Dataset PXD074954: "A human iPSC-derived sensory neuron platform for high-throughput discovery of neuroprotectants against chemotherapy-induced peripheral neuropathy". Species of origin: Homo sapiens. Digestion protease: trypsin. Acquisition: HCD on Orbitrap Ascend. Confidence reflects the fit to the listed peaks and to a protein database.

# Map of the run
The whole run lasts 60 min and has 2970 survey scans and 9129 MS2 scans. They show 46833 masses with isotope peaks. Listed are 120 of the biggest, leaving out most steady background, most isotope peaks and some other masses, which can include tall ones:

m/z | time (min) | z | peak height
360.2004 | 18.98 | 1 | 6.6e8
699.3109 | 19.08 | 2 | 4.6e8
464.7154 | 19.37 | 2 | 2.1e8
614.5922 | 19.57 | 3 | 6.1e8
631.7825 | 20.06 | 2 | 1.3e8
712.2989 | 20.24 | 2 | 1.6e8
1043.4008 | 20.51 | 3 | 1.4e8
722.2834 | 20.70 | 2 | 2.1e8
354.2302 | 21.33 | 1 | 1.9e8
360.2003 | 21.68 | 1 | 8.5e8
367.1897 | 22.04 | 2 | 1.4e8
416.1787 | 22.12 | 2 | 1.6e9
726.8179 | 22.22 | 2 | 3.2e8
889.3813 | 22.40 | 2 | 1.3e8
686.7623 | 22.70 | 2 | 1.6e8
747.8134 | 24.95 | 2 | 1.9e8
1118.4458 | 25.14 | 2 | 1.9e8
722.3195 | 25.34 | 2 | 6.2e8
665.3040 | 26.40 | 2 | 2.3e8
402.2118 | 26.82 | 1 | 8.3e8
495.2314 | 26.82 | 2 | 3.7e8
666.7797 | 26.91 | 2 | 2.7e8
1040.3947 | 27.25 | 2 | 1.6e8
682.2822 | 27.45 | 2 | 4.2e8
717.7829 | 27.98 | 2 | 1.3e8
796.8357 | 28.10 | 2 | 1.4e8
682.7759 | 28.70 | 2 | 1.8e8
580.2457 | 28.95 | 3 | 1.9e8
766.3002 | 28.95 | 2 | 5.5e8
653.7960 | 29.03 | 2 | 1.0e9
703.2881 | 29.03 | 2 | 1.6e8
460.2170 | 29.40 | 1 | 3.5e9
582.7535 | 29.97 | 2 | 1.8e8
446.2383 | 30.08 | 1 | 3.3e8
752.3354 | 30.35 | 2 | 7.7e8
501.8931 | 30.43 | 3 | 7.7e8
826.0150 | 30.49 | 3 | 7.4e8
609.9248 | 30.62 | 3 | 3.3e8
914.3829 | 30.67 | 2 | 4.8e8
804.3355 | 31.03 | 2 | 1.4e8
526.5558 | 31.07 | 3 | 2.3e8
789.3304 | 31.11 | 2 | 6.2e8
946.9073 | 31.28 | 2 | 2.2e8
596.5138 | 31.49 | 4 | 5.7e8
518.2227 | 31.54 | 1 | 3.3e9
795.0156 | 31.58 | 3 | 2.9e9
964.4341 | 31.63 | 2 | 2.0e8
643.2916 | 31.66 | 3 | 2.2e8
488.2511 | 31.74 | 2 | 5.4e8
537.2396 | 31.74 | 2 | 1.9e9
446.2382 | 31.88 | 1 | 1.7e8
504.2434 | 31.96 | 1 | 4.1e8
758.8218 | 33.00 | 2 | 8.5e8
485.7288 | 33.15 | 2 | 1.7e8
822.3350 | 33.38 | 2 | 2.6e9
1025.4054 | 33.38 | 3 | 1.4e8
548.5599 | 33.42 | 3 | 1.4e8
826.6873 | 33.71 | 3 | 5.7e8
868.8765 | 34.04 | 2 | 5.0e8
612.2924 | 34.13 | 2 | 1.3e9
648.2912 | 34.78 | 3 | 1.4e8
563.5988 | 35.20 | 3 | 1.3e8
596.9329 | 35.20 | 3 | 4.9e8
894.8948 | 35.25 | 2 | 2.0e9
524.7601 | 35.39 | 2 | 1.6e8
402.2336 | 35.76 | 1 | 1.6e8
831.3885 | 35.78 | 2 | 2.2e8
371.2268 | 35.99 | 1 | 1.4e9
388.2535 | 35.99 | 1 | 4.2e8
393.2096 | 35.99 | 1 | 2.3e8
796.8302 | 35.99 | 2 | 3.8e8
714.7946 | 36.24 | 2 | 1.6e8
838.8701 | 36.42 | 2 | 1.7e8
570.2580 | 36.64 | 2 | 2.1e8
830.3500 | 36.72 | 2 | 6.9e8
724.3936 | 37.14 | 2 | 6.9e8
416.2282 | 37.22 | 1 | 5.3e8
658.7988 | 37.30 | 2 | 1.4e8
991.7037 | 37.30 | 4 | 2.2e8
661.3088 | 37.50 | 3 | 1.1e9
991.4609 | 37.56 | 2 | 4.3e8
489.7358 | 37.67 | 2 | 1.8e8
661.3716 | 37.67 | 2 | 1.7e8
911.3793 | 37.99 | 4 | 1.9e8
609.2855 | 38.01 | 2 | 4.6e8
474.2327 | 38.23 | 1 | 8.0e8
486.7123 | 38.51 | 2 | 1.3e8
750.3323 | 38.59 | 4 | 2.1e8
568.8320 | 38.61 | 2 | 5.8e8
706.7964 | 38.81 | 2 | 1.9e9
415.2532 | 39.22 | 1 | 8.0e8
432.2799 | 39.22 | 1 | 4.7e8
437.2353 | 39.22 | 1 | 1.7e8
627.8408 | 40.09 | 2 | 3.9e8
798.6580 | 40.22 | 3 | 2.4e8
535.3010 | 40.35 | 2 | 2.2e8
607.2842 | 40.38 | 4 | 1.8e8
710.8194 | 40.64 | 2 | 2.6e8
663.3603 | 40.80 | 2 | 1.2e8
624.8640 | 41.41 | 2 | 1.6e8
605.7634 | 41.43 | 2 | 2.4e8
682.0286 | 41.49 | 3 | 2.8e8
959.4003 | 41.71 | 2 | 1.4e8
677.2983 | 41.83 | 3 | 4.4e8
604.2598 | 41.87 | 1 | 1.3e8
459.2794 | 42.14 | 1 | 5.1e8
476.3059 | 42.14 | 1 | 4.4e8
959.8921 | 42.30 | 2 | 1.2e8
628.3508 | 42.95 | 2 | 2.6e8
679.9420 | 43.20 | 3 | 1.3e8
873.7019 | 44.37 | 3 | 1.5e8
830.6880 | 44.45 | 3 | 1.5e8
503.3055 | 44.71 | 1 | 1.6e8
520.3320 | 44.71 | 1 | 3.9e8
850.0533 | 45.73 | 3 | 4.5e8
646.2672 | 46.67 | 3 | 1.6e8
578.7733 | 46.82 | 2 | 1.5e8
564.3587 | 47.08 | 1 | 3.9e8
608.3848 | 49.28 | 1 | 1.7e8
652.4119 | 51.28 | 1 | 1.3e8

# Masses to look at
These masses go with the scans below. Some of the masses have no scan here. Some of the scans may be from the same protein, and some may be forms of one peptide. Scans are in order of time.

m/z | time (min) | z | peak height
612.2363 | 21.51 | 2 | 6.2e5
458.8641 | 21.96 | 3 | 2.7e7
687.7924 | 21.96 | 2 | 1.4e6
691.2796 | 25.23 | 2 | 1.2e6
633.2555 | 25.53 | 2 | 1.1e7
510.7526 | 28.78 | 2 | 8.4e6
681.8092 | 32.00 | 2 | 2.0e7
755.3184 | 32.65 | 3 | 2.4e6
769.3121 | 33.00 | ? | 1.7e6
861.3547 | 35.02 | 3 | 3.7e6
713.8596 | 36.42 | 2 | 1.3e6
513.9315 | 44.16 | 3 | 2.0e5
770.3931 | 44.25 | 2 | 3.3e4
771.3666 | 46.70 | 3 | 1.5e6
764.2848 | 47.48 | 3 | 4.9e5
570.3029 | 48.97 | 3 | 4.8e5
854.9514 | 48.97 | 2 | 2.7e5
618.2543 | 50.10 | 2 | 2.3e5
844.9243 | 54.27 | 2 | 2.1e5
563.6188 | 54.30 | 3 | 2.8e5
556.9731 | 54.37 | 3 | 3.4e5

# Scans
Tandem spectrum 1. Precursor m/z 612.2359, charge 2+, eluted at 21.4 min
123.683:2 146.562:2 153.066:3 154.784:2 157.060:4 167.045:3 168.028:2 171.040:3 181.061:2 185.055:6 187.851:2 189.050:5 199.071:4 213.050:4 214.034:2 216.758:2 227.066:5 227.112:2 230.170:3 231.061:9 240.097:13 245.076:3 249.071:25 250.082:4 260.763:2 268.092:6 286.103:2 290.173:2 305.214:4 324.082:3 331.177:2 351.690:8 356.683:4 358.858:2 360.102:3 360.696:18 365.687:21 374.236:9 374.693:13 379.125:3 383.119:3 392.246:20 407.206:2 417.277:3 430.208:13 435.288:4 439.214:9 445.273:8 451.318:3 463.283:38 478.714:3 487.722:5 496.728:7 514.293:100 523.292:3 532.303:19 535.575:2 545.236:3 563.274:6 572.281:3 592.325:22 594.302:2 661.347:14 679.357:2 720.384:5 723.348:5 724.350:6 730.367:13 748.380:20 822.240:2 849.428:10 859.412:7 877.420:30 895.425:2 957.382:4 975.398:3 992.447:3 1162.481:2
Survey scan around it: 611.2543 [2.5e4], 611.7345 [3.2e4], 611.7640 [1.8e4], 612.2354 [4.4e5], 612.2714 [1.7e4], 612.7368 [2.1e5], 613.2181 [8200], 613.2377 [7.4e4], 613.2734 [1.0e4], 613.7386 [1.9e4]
Fragment matches: 249.071: y2 | 392.246: b1 | 463.283: b2 | 592.325: b3 | 975.398: b6 | 231.061: y2-H2O | 360.102: y3-H2O | 445.273: b2-H2O | 661.347: b4-H3PO4 | 748.380: b5-H3PO4 | 877.420: b6-H3PO4 | 957.382: b6-H2O | 992.447: b7-H3PO4 | 435.288: a2 | 305.214: intact tag
Top hit: (tmtpro)-SAES(ph)SEDD
Conf.: likely
Alternatives: (tmtpro)-SAESS(ph)EDD (long shot)
Protein: Uncharacterized protein NKAPD1 (NKAPD1, Q6ZUT1)

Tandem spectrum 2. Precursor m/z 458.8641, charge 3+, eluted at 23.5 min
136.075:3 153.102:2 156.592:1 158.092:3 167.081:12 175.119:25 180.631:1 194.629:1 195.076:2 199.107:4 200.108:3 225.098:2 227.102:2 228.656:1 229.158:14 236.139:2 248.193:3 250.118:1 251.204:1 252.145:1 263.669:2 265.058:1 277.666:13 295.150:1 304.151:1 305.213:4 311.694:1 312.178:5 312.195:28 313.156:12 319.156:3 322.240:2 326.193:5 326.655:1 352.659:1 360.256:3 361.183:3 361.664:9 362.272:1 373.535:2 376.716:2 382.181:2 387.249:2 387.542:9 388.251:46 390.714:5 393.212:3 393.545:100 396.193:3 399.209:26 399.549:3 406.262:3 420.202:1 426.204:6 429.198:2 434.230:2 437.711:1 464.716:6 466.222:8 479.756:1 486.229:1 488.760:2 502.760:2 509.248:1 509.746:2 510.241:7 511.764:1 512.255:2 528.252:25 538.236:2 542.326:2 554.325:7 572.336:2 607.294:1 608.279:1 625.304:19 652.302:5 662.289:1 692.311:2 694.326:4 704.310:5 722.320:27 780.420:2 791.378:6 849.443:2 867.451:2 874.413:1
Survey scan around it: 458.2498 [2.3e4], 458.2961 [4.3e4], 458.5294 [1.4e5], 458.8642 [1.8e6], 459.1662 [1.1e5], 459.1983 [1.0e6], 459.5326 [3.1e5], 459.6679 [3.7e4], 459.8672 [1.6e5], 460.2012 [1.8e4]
Fragment matches: 175.119: y1 | 312.178: y2 | 156.592: y2++ | 399.209: y3 | 200.108: y3++ | 528.252: y4 | 625.304: y5 | 313.156: y5++ | 486.229: b1 | 158.092: y1-NH3 | 295.150: y2-NH3 | 382.181: y3-NH3 | 510.241: y4-H2O | 607.294: y5-H2O | 608.279: y5-NH3 | 304.151: y5-H2O++ | 694.326: y6-H3PO4 | 791.378: y7-H3PO4 | 396.193: y7-H3PO4++ | 652.302: b3-H3PO4 | 426.204: parent-H3PO4+++ | 305.213: intact tag
Top hit: (tmtpro)-T(ph)PS(ph)PESHR
Conf.: near certain
Protein: Microtubule-associated protein 1S (MAP1S, Q66K74)

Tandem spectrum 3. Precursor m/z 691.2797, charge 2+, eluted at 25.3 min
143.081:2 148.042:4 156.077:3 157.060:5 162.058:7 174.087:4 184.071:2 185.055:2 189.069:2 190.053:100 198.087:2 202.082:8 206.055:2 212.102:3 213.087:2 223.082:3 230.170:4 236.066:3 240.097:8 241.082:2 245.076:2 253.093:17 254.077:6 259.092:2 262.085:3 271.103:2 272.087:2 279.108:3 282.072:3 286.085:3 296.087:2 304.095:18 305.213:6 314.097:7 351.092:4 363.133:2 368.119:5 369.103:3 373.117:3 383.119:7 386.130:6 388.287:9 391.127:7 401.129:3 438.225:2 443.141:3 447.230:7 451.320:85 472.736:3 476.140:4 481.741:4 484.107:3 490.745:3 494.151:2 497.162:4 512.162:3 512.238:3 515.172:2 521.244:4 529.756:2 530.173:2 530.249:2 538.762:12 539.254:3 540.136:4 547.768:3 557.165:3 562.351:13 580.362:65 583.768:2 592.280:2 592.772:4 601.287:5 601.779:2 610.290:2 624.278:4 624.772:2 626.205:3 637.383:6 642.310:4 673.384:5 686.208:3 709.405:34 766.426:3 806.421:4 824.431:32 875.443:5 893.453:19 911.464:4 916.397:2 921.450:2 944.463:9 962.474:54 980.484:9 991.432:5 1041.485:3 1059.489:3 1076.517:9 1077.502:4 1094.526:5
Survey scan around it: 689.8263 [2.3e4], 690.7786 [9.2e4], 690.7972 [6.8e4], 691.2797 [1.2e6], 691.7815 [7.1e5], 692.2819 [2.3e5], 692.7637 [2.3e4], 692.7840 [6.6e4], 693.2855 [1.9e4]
Fragment matches: 451.320: y1 | 580.362: y2 | 709.405: y3 | 824.431: y4 | 991.432: y5 | 190.053: b1 | 304.095: b2 | 391.127: b3 | 562.351: y2-H2O | 806.421: y4-H2O | 893.453: y5-H3PO4 | 447.230: y5-H3PO4++ | 980.484: y6-H3PO4 | 490.745: y6-H3PO4++ | 1094.526: y7-H3PO4 | 547.768: y7-H3PO4++ | 240.097: b2-CH4SO | 286.085: b2-H2O | 373.117: b3-H2O | 162.058: a1 | 363.133: a3 | 174.087: internal-NS-CO | 184.071: internal-NS-H2O | 202.082: internal-NS | 241.082: internal-EE-H2O | 245.076: internal-DE | 259.092: internal-EE | 484.107: internal-NSS(ph)D | 305.213: intact tag
Top hit: (ac)-M(ox)NSS(ph)DEEK(tmtpro)
Conf.: near certain
Protein: Shootin-1 (SHTN1, A0MZ66)

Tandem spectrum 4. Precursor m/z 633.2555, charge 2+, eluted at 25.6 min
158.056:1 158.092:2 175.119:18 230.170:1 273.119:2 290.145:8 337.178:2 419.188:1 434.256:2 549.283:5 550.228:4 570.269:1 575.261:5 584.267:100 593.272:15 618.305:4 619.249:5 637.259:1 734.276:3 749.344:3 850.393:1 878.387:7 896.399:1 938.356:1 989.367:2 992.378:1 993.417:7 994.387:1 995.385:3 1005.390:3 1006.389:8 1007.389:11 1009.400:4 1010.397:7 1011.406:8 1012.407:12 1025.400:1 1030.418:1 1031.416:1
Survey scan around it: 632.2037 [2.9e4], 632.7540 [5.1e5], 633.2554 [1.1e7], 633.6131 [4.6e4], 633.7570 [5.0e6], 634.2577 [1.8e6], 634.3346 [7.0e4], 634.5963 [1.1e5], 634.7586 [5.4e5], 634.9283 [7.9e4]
Fragment matches: 175.119: y1 | 290.145: y2 | 419.188: y3 | 550.228: y4 | 434.256: b1 | 549.283: b2 | 158.092: y1-NH3 | 273.119: y2-NH3 | 619.249: y5-H3PO4 | 734.276: y6-H3PO4 | 618.305: b3-H3PO4 | 749.344: b4-H3PO4 | 878.387: b5-H3PO4 | 993.417: b6-H3PO4 | 584.267: parent-H3PO4++
Top hit: (tmtpro)-EDS(ph)MEDR
Conf.: near certain
Protein: Cyclin-dependent kinase 11A (CDK11A, Q9UQ88) (or a close relative)

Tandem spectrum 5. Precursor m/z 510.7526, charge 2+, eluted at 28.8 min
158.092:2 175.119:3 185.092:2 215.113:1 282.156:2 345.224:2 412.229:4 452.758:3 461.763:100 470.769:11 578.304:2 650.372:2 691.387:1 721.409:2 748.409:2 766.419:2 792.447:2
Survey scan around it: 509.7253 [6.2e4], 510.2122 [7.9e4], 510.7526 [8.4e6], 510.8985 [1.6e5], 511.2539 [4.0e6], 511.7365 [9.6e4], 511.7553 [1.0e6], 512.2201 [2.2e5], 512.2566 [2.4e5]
Fragment matches: 175.119: y1 | 345.224: y3 | 185.092: b2 | 412.229: b4 | 158.092: y1-NH3 | 215.113: y2-NH3 | 578.304: b6-H3PO4 | 691.387: b7-H3PO4 | 748.409: b8-H3PO4 | 461.763: parent-H3PO4++
Top hit: (ac)-AAARPS(ph)LGR
Conf.: near certain
Protein: Isochorismatase domain-containing protein 2 (ISOC2, Q96AB3)

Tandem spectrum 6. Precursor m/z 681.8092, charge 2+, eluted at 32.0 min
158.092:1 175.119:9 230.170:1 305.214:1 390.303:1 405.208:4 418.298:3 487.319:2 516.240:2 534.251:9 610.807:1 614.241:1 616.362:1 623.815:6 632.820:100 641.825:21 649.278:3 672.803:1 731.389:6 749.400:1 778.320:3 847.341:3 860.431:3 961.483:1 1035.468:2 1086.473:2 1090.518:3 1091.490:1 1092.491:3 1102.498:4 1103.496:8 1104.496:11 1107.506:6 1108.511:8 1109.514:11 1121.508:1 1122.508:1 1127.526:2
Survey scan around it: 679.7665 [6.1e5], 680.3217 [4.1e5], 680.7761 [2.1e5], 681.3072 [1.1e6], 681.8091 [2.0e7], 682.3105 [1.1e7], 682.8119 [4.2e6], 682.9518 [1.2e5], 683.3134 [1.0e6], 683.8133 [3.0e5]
Fragment matches: 175.119: y1 | 405.208: y3 | 534.251: y4 | 649.278: y5 | 778.320: y6 | 418.298: b1 | 158.092: y1-NH3 | 516.240: y4-H2O | 847.341: y7-H3PO4 | 487.319: b2-H3PO4 | 616.362: b3-H3PO4 | 731.389: b4-H3PO4 | 860.431: b5-H3PO4 | 961.483: b6-H3PO4 | 1090.518: b7-H3PO4 | 390.303: a1 | 632.820: parent-H3PO4++ | 672.803: parent-H2O++ | 305.214: intact tag
Top hit: (tmtpro)-IS(ph)EDETER
Conf.: near certain
Protein: Apoptotic chromatin condensation inducer in the nucleus (ACIN1, Q9UKV3)

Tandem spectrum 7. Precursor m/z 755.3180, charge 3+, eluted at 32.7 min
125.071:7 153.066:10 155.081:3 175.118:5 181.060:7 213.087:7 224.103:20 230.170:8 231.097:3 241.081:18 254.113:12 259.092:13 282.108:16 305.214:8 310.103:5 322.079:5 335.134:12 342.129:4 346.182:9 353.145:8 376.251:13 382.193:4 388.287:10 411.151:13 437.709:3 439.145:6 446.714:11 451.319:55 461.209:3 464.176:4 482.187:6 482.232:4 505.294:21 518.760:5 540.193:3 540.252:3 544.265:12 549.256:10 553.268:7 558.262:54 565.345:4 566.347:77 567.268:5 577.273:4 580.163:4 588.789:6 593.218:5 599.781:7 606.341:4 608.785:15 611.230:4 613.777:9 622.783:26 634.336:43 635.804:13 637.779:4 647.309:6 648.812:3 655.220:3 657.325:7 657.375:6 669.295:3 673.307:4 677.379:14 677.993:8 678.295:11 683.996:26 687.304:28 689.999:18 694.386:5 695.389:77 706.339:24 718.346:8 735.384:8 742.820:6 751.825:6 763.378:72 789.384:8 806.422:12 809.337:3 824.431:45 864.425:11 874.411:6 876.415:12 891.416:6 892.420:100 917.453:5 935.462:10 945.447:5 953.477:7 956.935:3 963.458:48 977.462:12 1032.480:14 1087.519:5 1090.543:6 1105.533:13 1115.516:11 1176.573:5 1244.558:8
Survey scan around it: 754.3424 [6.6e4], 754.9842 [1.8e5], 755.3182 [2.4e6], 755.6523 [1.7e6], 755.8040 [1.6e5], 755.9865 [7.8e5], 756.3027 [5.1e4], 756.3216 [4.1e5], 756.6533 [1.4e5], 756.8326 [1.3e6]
Fragment matches: 451.319: y1 | 566.347: y2 | 695.389: y3 | 824.431: y4 | 953.477: y5 | 376.251: b1 | 505.294: b2 | 634.336: b3 | 763.378: b4 | 892.420: b5 | 963.458: b6 | 677.379: y3-H2O | 806.422: y4-H2O | 935.462: y5-H2O | 518.760: y6-H3PO4++ | 637.779: y8-H3PO4++ | 874.411: b5-H2O | 945.447: b6-H2O | 1032.480: b7-H3PO4 | 606.341: a3 | 735.384: a4 | 864.425: a5 | 231.097: internal-EE-CO | 241.081: internal-EE-H2O | 259.092: internal-EE | 305.214: intact tag
Top hit: (tmtpro)-AEEEEAS(ph)T(ph)EEEDK(tmtpro)
Conf.: near certain
Protein: Protein scribble homolog (SCRIB, Q14160)

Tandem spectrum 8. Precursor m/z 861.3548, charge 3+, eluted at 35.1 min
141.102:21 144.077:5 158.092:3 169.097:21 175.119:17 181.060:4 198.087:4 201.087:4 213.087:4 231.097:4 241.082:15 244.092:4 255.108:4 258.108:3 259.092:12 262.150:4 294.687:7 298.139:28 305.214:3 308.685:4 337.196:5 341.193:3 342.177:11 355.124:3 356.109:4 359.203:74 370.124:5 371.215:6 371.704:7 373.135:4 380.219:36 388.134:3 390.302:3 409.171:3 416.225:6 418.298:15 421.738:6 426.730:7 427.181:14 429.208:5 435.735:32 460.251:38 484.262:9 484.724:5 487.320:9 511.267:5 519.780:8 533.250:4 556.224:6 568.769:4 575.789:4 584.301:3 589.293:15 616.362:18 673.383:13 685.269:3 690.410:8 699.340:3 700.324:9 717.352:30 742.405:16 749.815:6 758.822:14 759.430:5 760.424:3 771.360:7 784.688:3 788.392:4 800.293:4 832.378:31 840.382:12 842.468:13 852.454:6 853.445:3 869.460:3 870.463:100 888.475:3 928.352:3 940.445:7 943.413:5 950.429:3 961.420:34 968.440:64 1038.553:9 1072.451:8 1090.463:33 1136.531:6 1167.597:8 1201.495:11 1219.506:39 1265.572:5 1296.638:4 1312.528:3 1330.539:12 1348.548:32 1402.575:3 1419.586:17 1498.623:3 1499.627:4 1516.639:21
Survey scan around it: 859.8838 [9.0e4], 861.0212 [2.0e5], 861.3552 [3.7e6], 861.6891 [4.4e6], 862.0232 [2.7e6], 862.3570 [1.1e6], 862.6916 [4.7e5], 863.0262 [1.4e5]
Fragment matches: 175.119: y1 | 262.150: y2 | 359.203: y3 | 460.251: y4 | 589.293: y5 | 717.352: y6 | 832.378: y7 | 961.420: y8 | 1090.463: y9 | 1219.506: y10 | 1348.548: y11 | 1419.586: y12 | 1516.639: y13 | 758.822: y13++ | 418.298: b1 | 771.360: b4 | 158.092: y1-NH3 | 341.193: y3-H2O | 342.177: y3-NH3 | 699.340: y6-H2O | 700.324: y6-NH3 | 943.413: y8-H2O | 1072.451: y9-H2O | 1201.495: y10-H2O | 1330.539: y11-H2O | 1498.623: y13-H2O | 749.815: y13-H2O++ | 487.320: b2-H3PO4 | 616.362: b3-H3PO4 | 673.383: b4-H3PO4 | 840.382: b5-H3PO4 | 968.440: b6-H3PO4 | 1136.531: b8-H3PO4 | 1265.572: b9-H3PO4 | 390.302: a1 | 141.102: internal-PA-CO | 169.097: internal-PA | 201.087: internal-AE | 213.087: internal-ET-H2O | 231.097: internal-ET | 241.082: internal-EE-H2O | 244.092: internal-DQ | 258.108: internal-QE | 259.092: internal-EE | 298.139: internal-PAE | 355.124: internal-EDQ-H2O | 370.124: internal-EEE-H2O | 373.135: internal-EDQ | 388.134: internal-EEE | 427.181: internal-PAEE | 556.224: internal-PAEEE | 685.269: internal-PAEEEE | 305.214: intact tag | 1499.627: y13-H2O isotope
Top hit: (tmtpro)-LS(ph)EGS(ph)QPAEEEEDQETPSR
Conf.: near certain
Protein: Apoptotic chromatin condensation inducer in the nucleus (ACIN1, Q9UKV3)

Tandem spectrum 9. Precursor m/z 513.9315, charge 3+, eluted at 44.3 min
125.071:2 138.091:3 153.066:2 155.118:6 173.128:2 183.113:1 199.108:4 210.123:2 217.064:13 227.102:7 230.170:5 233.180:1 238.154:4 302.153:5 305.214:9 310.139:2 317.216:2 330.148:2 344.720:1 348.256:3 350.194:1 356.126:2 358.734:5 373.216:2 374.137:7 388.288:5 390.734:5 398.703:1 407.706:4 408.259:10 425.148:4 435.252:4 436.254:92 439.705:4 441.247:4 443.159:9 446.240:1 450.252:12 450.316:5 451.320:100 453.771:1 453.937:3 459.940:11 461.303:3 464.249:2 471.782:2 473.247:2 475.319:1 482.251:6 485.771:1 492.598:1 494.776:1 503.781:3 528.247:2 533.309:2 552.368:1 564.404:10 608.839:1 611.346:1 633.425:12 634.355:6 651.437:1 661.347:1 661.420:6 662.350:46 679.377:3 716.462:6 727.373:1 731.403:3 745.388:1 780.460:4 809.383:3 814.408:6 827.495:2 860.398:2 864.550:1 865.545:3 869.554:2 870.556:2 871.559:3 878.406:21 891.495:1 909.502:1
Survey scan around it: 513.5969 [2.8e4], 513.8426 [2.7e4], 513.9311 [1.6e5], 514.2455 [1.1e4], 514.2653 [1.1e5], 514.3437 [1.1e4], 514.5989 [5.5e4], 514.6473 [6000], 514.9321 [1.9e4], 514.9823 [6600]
Fragment matches: 451.320: y1 | 564.404: y2 | 731.403: y3 | 436.254: b1 | 533.309: b2 | 662.350: b3 | 809.383: b4 | 633.425: y3-H3PO4 | 317.216: y3-H3PO4++ | 780.460: y4-H3PO4 | 390.734: y4-H3PO4++ | 909.502: y5-H3PO4 | 503.781: y6-H3PO4++ | 745.388: b4-CH4SO | 878.406: b5-H3PO4 | 408.259: a1 | 634.355: a3 | 492.598: parent-CH4SO+++ | 199.108: internal-PE-CO | 227.102: internal-PE | 356.126: internal-PEM(ox)-H2O | 374.137: internal-PEM(ox) | 305.214: intact tag
Top hit: (tmtpro)-MPEM(ox)S(ph)IK(tmtpro)
Conf.: near certain
Protein: Neuroblast differentiation-associated protein AHNAK (AHNAK, Q09666)

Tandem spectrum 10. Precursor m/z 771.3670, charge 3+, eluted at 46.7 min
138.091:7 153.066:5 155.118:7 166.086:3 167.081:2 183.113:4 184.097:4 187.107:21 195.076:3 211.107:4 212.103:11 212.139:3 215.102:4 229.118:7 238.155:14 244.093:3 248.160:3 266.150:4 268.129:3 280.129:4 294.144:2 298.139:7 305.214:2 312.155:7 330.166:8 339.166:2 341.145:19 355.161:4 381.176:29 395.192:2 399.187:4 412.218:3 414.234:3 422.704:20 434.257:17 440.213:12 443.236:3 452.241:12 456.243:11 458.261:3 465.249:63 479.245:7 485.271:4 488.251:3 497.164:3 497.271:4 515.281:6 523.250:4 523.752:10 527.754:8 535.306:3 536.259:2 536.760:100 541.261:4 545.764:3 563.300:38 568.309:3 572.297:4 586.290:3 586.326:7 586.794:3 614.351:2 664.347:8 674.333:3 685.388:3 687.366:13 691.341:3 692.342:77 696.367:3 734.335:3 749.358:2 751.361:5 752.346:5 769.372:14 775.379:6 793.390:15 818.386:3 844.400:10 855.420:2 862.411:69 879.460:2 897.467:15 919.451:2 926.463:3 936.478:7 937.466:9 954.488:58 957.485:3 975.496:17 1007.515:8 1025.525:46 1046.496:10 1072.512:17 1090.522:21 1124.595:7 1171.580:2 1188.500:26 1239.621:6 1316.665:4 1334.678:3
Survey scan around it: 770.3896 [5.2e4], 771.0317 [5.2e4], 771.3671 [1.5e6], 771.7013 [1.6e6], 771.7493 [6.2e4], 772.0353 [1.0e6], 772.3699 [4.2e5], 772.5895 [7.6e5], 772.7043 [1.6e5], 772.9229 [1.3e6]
Fragment matches: no assignments
Top hit: no peptide assigned

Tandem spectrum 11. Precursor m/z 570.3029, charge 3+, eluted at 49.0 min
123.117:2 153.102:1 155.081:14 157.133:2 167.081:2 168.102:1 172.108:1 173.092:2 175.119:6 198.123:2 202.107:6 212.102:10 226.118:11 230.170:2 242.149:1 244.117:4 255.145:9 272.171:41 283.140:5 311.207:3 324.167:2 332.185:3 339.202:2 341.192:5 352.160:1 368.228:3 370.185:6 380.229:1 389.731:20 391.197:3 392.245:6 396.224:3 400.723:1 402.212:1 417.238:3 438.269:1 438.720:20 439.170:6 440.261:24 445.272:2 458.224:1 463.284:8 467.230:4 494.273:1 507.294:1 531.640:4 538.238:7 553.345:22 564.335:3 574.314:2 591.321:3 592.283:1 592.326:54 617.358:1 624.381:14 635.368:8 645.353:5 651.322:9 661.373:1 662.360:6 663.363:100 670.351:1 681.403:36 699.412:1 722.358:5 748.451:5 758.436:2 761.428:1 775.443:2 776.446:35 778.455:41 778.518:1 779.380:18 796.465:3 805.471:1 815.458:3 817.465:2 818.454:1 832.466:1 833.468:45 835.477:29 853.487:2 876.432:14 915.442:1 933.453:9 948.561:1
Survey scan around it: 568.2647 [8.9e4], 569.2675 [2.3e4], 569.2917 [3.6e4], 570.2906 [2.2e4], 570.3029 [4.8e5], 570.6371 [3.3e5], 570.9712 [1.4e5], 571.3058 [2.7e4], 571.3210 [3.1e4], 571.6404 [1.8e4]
Fragment matches: 175.119: y1 | 272.171: y2 | 439.170: y3 | 538.238: y4 | 651.322: y5 | 722.358: y6 | 779.380: y7 | 876.432: y8 | 438.720: y8++ | 933.453: y9 | 467.230: y9++ | 392.245: b1 | 463.284: b2 | 592.326: b3 | 663.363: b4 | 776.446: b5 | 833.468: b6 | 255.145: y2-NH3 | 341.192: y3-H3PO4 | 440.261: y4-H3PO4 | 553.345: y5-H3PO4 | 624.381: y6-H3PO4 | 681.403: y7-H3PO4 | 778.455: y8-H3PO4 | 389.731: y8-H3PO4++ | 835.477: y9-H3PO4 | 915.442: y9-H2O | 458.224: y9-H2O++ | 948.561: y10-H3PO4 | 445.272: b2-H2O | 574.314: b3-H2O | 645.353: b4-H2O | 758.436: b5-H2O | 815.458: b6-H2O | 564.335: a3 | 635.368: a4 | 748.451: a5 | 805.471: a6 | 155.081: internal-GP | 212.102: internal-GPG | 226.118: internal-PGA | 242.149: internal-ALG | 283.140: internal-GPGA | 339.202: internal-ALGP | 438.269: internal-PGALV
Top hit: (tmtpro)-SAEALGPGALVS(ph)PR
Conf.: near certain
Protein: Rho GTPase-activating protein 23 (ARHGAP23, Q9P227)

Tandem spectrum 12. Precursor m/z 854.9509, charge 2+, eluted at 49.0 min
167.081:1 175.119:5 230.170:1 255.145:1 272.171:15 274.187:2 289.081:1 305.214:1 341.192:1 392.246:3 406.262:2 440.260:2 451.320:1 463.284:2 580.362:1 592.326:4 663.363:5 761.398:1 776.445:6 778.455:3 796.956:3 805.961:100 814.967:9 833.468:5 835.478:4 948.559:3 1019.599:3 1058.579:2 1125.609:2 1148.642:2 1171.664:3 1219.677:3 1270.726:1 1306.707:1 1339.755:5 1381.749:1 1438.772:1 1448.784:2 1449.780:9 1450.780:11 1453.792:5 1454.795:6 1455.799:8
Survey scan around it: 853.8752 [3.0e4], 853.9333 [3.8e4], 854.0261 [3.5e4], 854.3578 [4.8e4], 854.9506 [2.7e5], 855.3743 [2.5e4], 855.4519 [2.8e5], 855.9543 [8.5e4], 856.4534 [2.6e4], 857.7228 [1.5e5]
The same neutral mass as scan 11, at another charge and at about the same time. Recurring here: that scan's b1, b2, b3, b4, b5, b6, y1 and y2.
Fragment matches: 175.119: y1 | 272.171: y2 | 392.246: b1 | 463.284: b2 | 592.326: b3 | 663.363: b4 | 776.445: b5 | 833.468: b6 | 1058.579: b9 | 1171.664: b10 | 1270.726: b11 | 255.145: y2-NH3 | 341.192: y3-H3PO4 | 440.260: y4-H3PO4 | 778.455: y8-H3PO4 | 835.478: y9-H3PO4 | 948.559: y10-H3PO4 | 1019.599: y11-H3PO4 | 1148.642: y12-H3PO4 | 1219.677: y13-H3PO4 | 1339.755: b12-H3PO4 | 805.961: parent-H3PO4++ | 305.214: intact tag
Top hit: (tmtpro)-SAEALGPGALVS(ph)PR
Conf.: near certain
Protein: Rho GTPase-activating protein 23 (ARHGAP23, Q9P227)

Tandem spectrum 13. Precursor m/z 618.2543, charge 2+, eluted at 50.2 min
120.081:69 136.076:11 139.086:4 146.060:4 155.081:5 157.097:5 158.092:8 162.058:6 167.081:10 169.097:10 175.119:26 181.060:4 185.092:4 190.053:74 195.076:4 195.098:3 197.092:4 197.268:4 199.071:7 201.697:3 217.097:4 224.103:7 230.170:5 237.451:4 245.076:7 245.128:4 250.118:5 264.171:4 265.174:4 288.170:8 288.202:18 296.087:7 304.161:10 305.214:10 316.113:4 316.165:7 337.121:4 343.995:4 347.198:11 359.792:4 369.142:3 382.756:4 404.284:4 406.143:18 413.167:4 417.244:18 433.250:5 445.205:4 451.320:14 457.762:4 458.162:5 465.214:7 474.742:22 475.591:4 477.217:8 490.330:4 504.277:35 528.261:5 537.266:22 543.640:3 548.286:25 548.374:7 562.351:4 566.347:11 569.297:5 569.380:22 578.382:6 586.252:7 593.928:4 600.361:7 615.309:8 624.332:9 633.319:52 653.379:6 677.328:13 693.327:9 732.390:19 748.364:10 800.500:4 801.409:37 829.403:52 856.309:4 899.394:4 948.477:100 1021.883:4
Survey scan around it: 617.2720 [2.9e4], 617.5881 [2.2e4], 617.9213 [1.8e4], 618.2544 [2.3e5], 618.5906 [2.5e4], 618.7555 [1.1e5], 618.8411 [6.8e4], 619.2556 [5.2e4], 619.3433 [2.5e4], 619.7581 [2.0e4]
Fragment matches: 175.119: y1 | 304.161: y2 | 417.244: y3 | 504.277: y4 | 633.319: y5 | 732.390: y6 | 899.394: y7 | 190.053: b1 | 337.121: b2 | 158.092: y1-NH3 | 615.309: y5-H2O | 801.409: y7-H3PO4 | 948.477: y8-H3PO4 | 474.742: y8-H3PO4++ | 406.143: b3-H3PO4 | 162.058: a1 | 586.252: parent-CH4SO++ | 120.081: Imm-F
Top hit: (ac)-M(ox)FS(ph)VESLER
Conf.: near certain
Protein: Protein Hook homolog 3 (HOOK3, Q86VS8)

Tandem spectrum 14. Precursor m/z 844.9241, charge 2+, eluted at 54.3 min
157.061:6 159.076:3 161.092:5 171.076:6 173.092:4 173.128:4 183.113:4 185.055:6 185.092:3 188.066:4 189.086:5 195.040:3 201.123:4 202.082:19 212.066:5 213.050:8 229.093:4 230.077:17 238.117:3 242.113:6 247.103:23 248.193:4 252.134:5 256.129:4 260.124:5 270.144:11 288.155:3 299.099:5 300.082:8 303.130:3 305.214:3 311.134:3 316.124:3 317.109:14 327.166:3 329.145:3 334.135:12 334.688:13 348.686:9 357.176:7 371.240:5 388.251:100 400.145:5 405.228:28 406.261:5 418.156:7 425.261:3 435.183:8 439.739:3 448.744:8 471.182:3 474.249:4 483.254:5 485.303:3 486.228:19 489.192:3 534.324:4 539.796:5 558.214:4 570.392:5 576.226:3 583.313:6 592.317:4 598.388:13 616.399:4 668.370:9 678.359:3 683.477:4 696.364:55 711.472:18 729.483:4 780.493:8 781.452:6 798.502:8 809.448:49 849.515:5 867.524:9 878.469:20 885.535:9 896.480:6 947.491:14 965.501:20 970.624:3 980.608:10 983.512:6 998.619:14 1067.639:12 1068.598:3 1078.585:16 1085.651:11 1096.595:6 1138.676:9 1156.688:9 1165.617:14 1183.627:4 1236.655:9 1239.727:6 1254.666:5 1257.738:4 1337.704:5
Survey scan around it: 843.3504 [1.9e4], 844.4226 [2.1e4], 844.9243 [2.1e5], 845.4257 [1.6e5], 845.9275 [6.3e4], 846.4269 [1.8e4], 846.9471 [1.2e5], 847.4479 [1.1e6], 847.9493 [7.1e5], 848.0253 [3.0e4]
Fragment matches: 247.103: y2 | 334.135: y3 | 435.183: y4 | 486.228: b1 | 696.364: b3 | 809.448: b4 | 896.480: b5 | 983.512: b6 | 1096.595: b7 | 1183.627: b8 | 1254.666: b9 | 229.093: y2-H2O | 230.077: y2-NH3 | 316.124: y3-H2O | 317.109: y3-NH3 | 418.156: y4-NH3 | 489.192: y5-NH3 | 576.226: y6-NH3 | 485.303: b2-H3PO4 | 598.388: b3-H3PO4 | 678.359: b3-H2O | 711.472: b4-H3PO4 | 798.502: b5-H3PO4 | 878.469: b5-H2O | 885.535: b6-H3PO4 | 965.501: b6-H2O | 998.619: b7-H3PO4 | 1078.585: b7-H2O | 1085.651: b8-H3PO4 | 1165.617: b8-H2O | 1156.688: b9-H3PO4 | 1236.655: b9-H2O | 1257.738: b10-H3PO4 | 1337.704: b10-H2O | 668.370: a3 | 781.452: a4 | 1068.598: a7 | 159.076: internal-SA | 161.092: internal-TS-CO | 171.076: internal-TS-H2O | 173.092: internal-AT | 173.128: internal-LS-CO | 183.113: internal-LS-H2O | 189.086: internal-TS | 201.123: internal-LS | 202.082: internal-SN | 242.113: internal-SAT-H2O | 260.124: internal-SAT | 270.144: internal-LSS-H2O | 288.155: internal-LSS | 303.130: internal-TSN | 305.214: intact tag
Top hit: (tmtpro)-T(ph)PLLSSLSATSNN
Conf.: near certain
Protein: Epidermal growth factor receptor (EGFR, P00533)

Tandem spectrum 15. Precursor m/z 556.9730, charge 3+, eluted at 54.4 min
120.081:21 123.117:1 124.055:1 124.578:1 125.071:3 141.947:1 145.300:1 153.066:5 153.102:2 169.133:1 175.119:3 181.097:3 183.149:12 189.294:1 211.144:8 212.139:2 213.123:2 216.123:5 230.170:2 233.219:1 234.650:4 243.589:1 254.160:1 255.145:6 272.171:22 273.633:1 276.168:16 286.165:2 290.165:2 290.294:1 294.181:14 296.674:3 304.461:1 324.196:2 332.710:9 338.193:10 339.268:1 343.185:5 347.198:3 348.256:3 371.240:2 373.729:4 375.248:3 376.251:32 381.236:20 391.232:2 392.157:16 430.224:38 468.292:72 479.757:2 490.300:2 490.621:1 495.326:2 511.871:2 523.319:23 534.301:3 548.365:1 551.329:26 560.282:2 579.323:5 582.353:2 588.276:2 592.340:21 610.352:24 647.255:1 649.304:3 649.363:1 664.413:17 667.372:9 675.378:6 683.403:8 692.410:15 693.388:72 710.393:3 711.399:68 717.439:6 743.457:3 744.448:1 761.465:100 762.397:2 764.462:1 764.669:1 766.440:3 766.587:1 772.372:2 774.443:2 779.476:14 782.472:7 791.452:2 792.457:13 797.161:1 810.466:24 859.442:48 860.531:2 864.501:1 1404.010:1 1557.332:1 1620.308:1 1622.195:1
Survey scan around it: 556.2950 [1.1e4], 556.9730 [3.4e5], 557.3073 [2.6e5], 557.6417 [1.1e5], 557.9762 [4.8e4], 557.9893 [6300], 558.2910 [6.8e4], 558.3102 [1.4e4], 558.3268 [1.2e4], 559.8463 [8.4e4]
Fragment matches: 175.119: y1 | 272.171: y2 | 371.240: y3 | 468.292: y4 | 234.650: y4++ | 649.304: y5 | 859.442: y7 | 430.224: y7++ | 479.757: y8++ | 376.251: b1 | 523.319: b2 | 610.352: b3 | 711.399: b4 | 810.466: b5 | 254.160: y2-H2O | 255.145: y2-NH3 | 551.329: y5-H3PO4 | 276.168: y5-H3PO4++ | 664.413: y6-H3PO4 | 332.710: y6-H3PO4++ | 761.465: y7-H3PO4 | 381.236: y7-H3PO4++ | 860.531: y8-H3PO4 | 592.340: b3-H2O | 693.388: b4-H2O | 792.457: b5-H2O | 348.256: a1 | 495.326: a2 | 582.353: a3 | 683.403: a4 | 782.472: a5 | 183.149: internal-PL-CO | 211.144: internal-PL | 294.181: internal-PVP | 392.157: internal-PLT(ph) | 588.276: internal-PLT(ph)PV | 120.081: Imm-F
Top hit: (tmtpro)-AFSTVPLT(ph)PVPR
Conf.: near certain
Protein: Cip1-interacting zinc finger protein (CIZ1, Q9ULV3)

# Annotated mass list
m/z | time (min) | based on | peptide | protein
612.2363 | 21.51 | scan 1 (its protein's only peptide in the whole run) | (tmtpro)-SAES(ph)SEDD (site uncertain) | NKAPD1 (rests on one peptide)
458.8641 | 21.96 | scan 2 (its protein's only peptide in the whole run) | (tmtpro)-T(ph)PS(ph)PESHR | MAP1S (rests on one peptide)
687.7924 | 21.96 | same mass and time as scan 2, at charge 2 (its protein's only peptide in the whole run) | (tmtpro)-T(ph)PS(ph)PESHR | MAP1S (rests on one peptide)
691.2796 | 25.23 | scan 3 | (ac)-M(ox)NSS(ph)DEEK(tmtpro) | SHTN1
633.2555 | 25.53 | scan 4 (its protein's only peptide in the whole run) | (tmtpro)-EDS(ph)MEDR | CDK11A (or a close relative) (rests on one peptide)
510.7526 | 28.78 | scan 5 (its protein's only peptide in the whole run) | (ac)-AAARPS(ph)LGR | ISOC2 (rests on one peptide)
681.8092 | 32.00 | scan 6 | (tmtpro)-IS(ph)EDETER | ACIN1
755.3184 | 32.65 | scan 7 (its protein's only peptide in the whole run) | (tmtpro)-AEEEEAS(ph)T(ph)EEEDK(tmtpro) | SCRIB (rests on one peptide)
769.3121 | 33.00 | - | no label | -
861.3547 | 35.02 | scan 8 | (tmtpro)-LS(ph)EGS(ph)QPAEEEEDQETPSR | ACIN1
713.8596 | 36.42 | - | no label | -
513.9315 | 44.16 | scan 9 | (tmtpro)-MPEM(ox)S(ph)IK(tmtpro) | AHNAK
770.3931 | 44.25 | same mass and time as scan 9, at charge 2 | (tmtpro)-MPEM(ox)S(ph)IK(tmtpro) | AHNAK
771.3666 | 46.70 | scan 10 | no label | -
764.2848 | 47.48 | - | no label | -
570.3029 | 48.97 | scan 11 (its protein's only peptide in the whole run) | (tmtpro)-SAEALGPGALVS(ph)PR | ARHGAP23 (rests on one peptide)
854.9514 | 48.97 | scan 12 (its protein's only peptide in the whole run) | (tmtpro)-SAEALGPGALVS(ph)PR | ARHGAP23 (rests on one peptide)
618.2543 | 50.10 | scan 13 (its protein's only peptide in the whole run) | (ac)-M(ox)FS(ph)VESLER | HOOK3 (rests on one peptide)
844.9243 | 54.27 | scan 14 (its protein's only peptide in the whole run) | (tmtpro)-T(ph)PLLSSLSATSNN | EGFR (rests on one peptide)
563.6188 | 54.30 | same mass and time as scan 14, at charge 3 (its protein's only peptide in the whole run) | (tmtpro)-T(ph)PLLSSLSATSNN | EGFR (rests on one peptide)
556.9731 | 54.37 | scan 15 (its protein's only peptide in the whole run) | (tmtpro)-AFSTVPLT(ph)PVPR | CIZ1 (rests on one peptide)

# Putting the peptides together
- Scans 6 and 8: 2 peptides of Apoptotic chromatin condensation inducer in the nucleus (ACIN1, Q9UKV3). These scans cover residues 239-257 and 897-904 of its 1341 residues.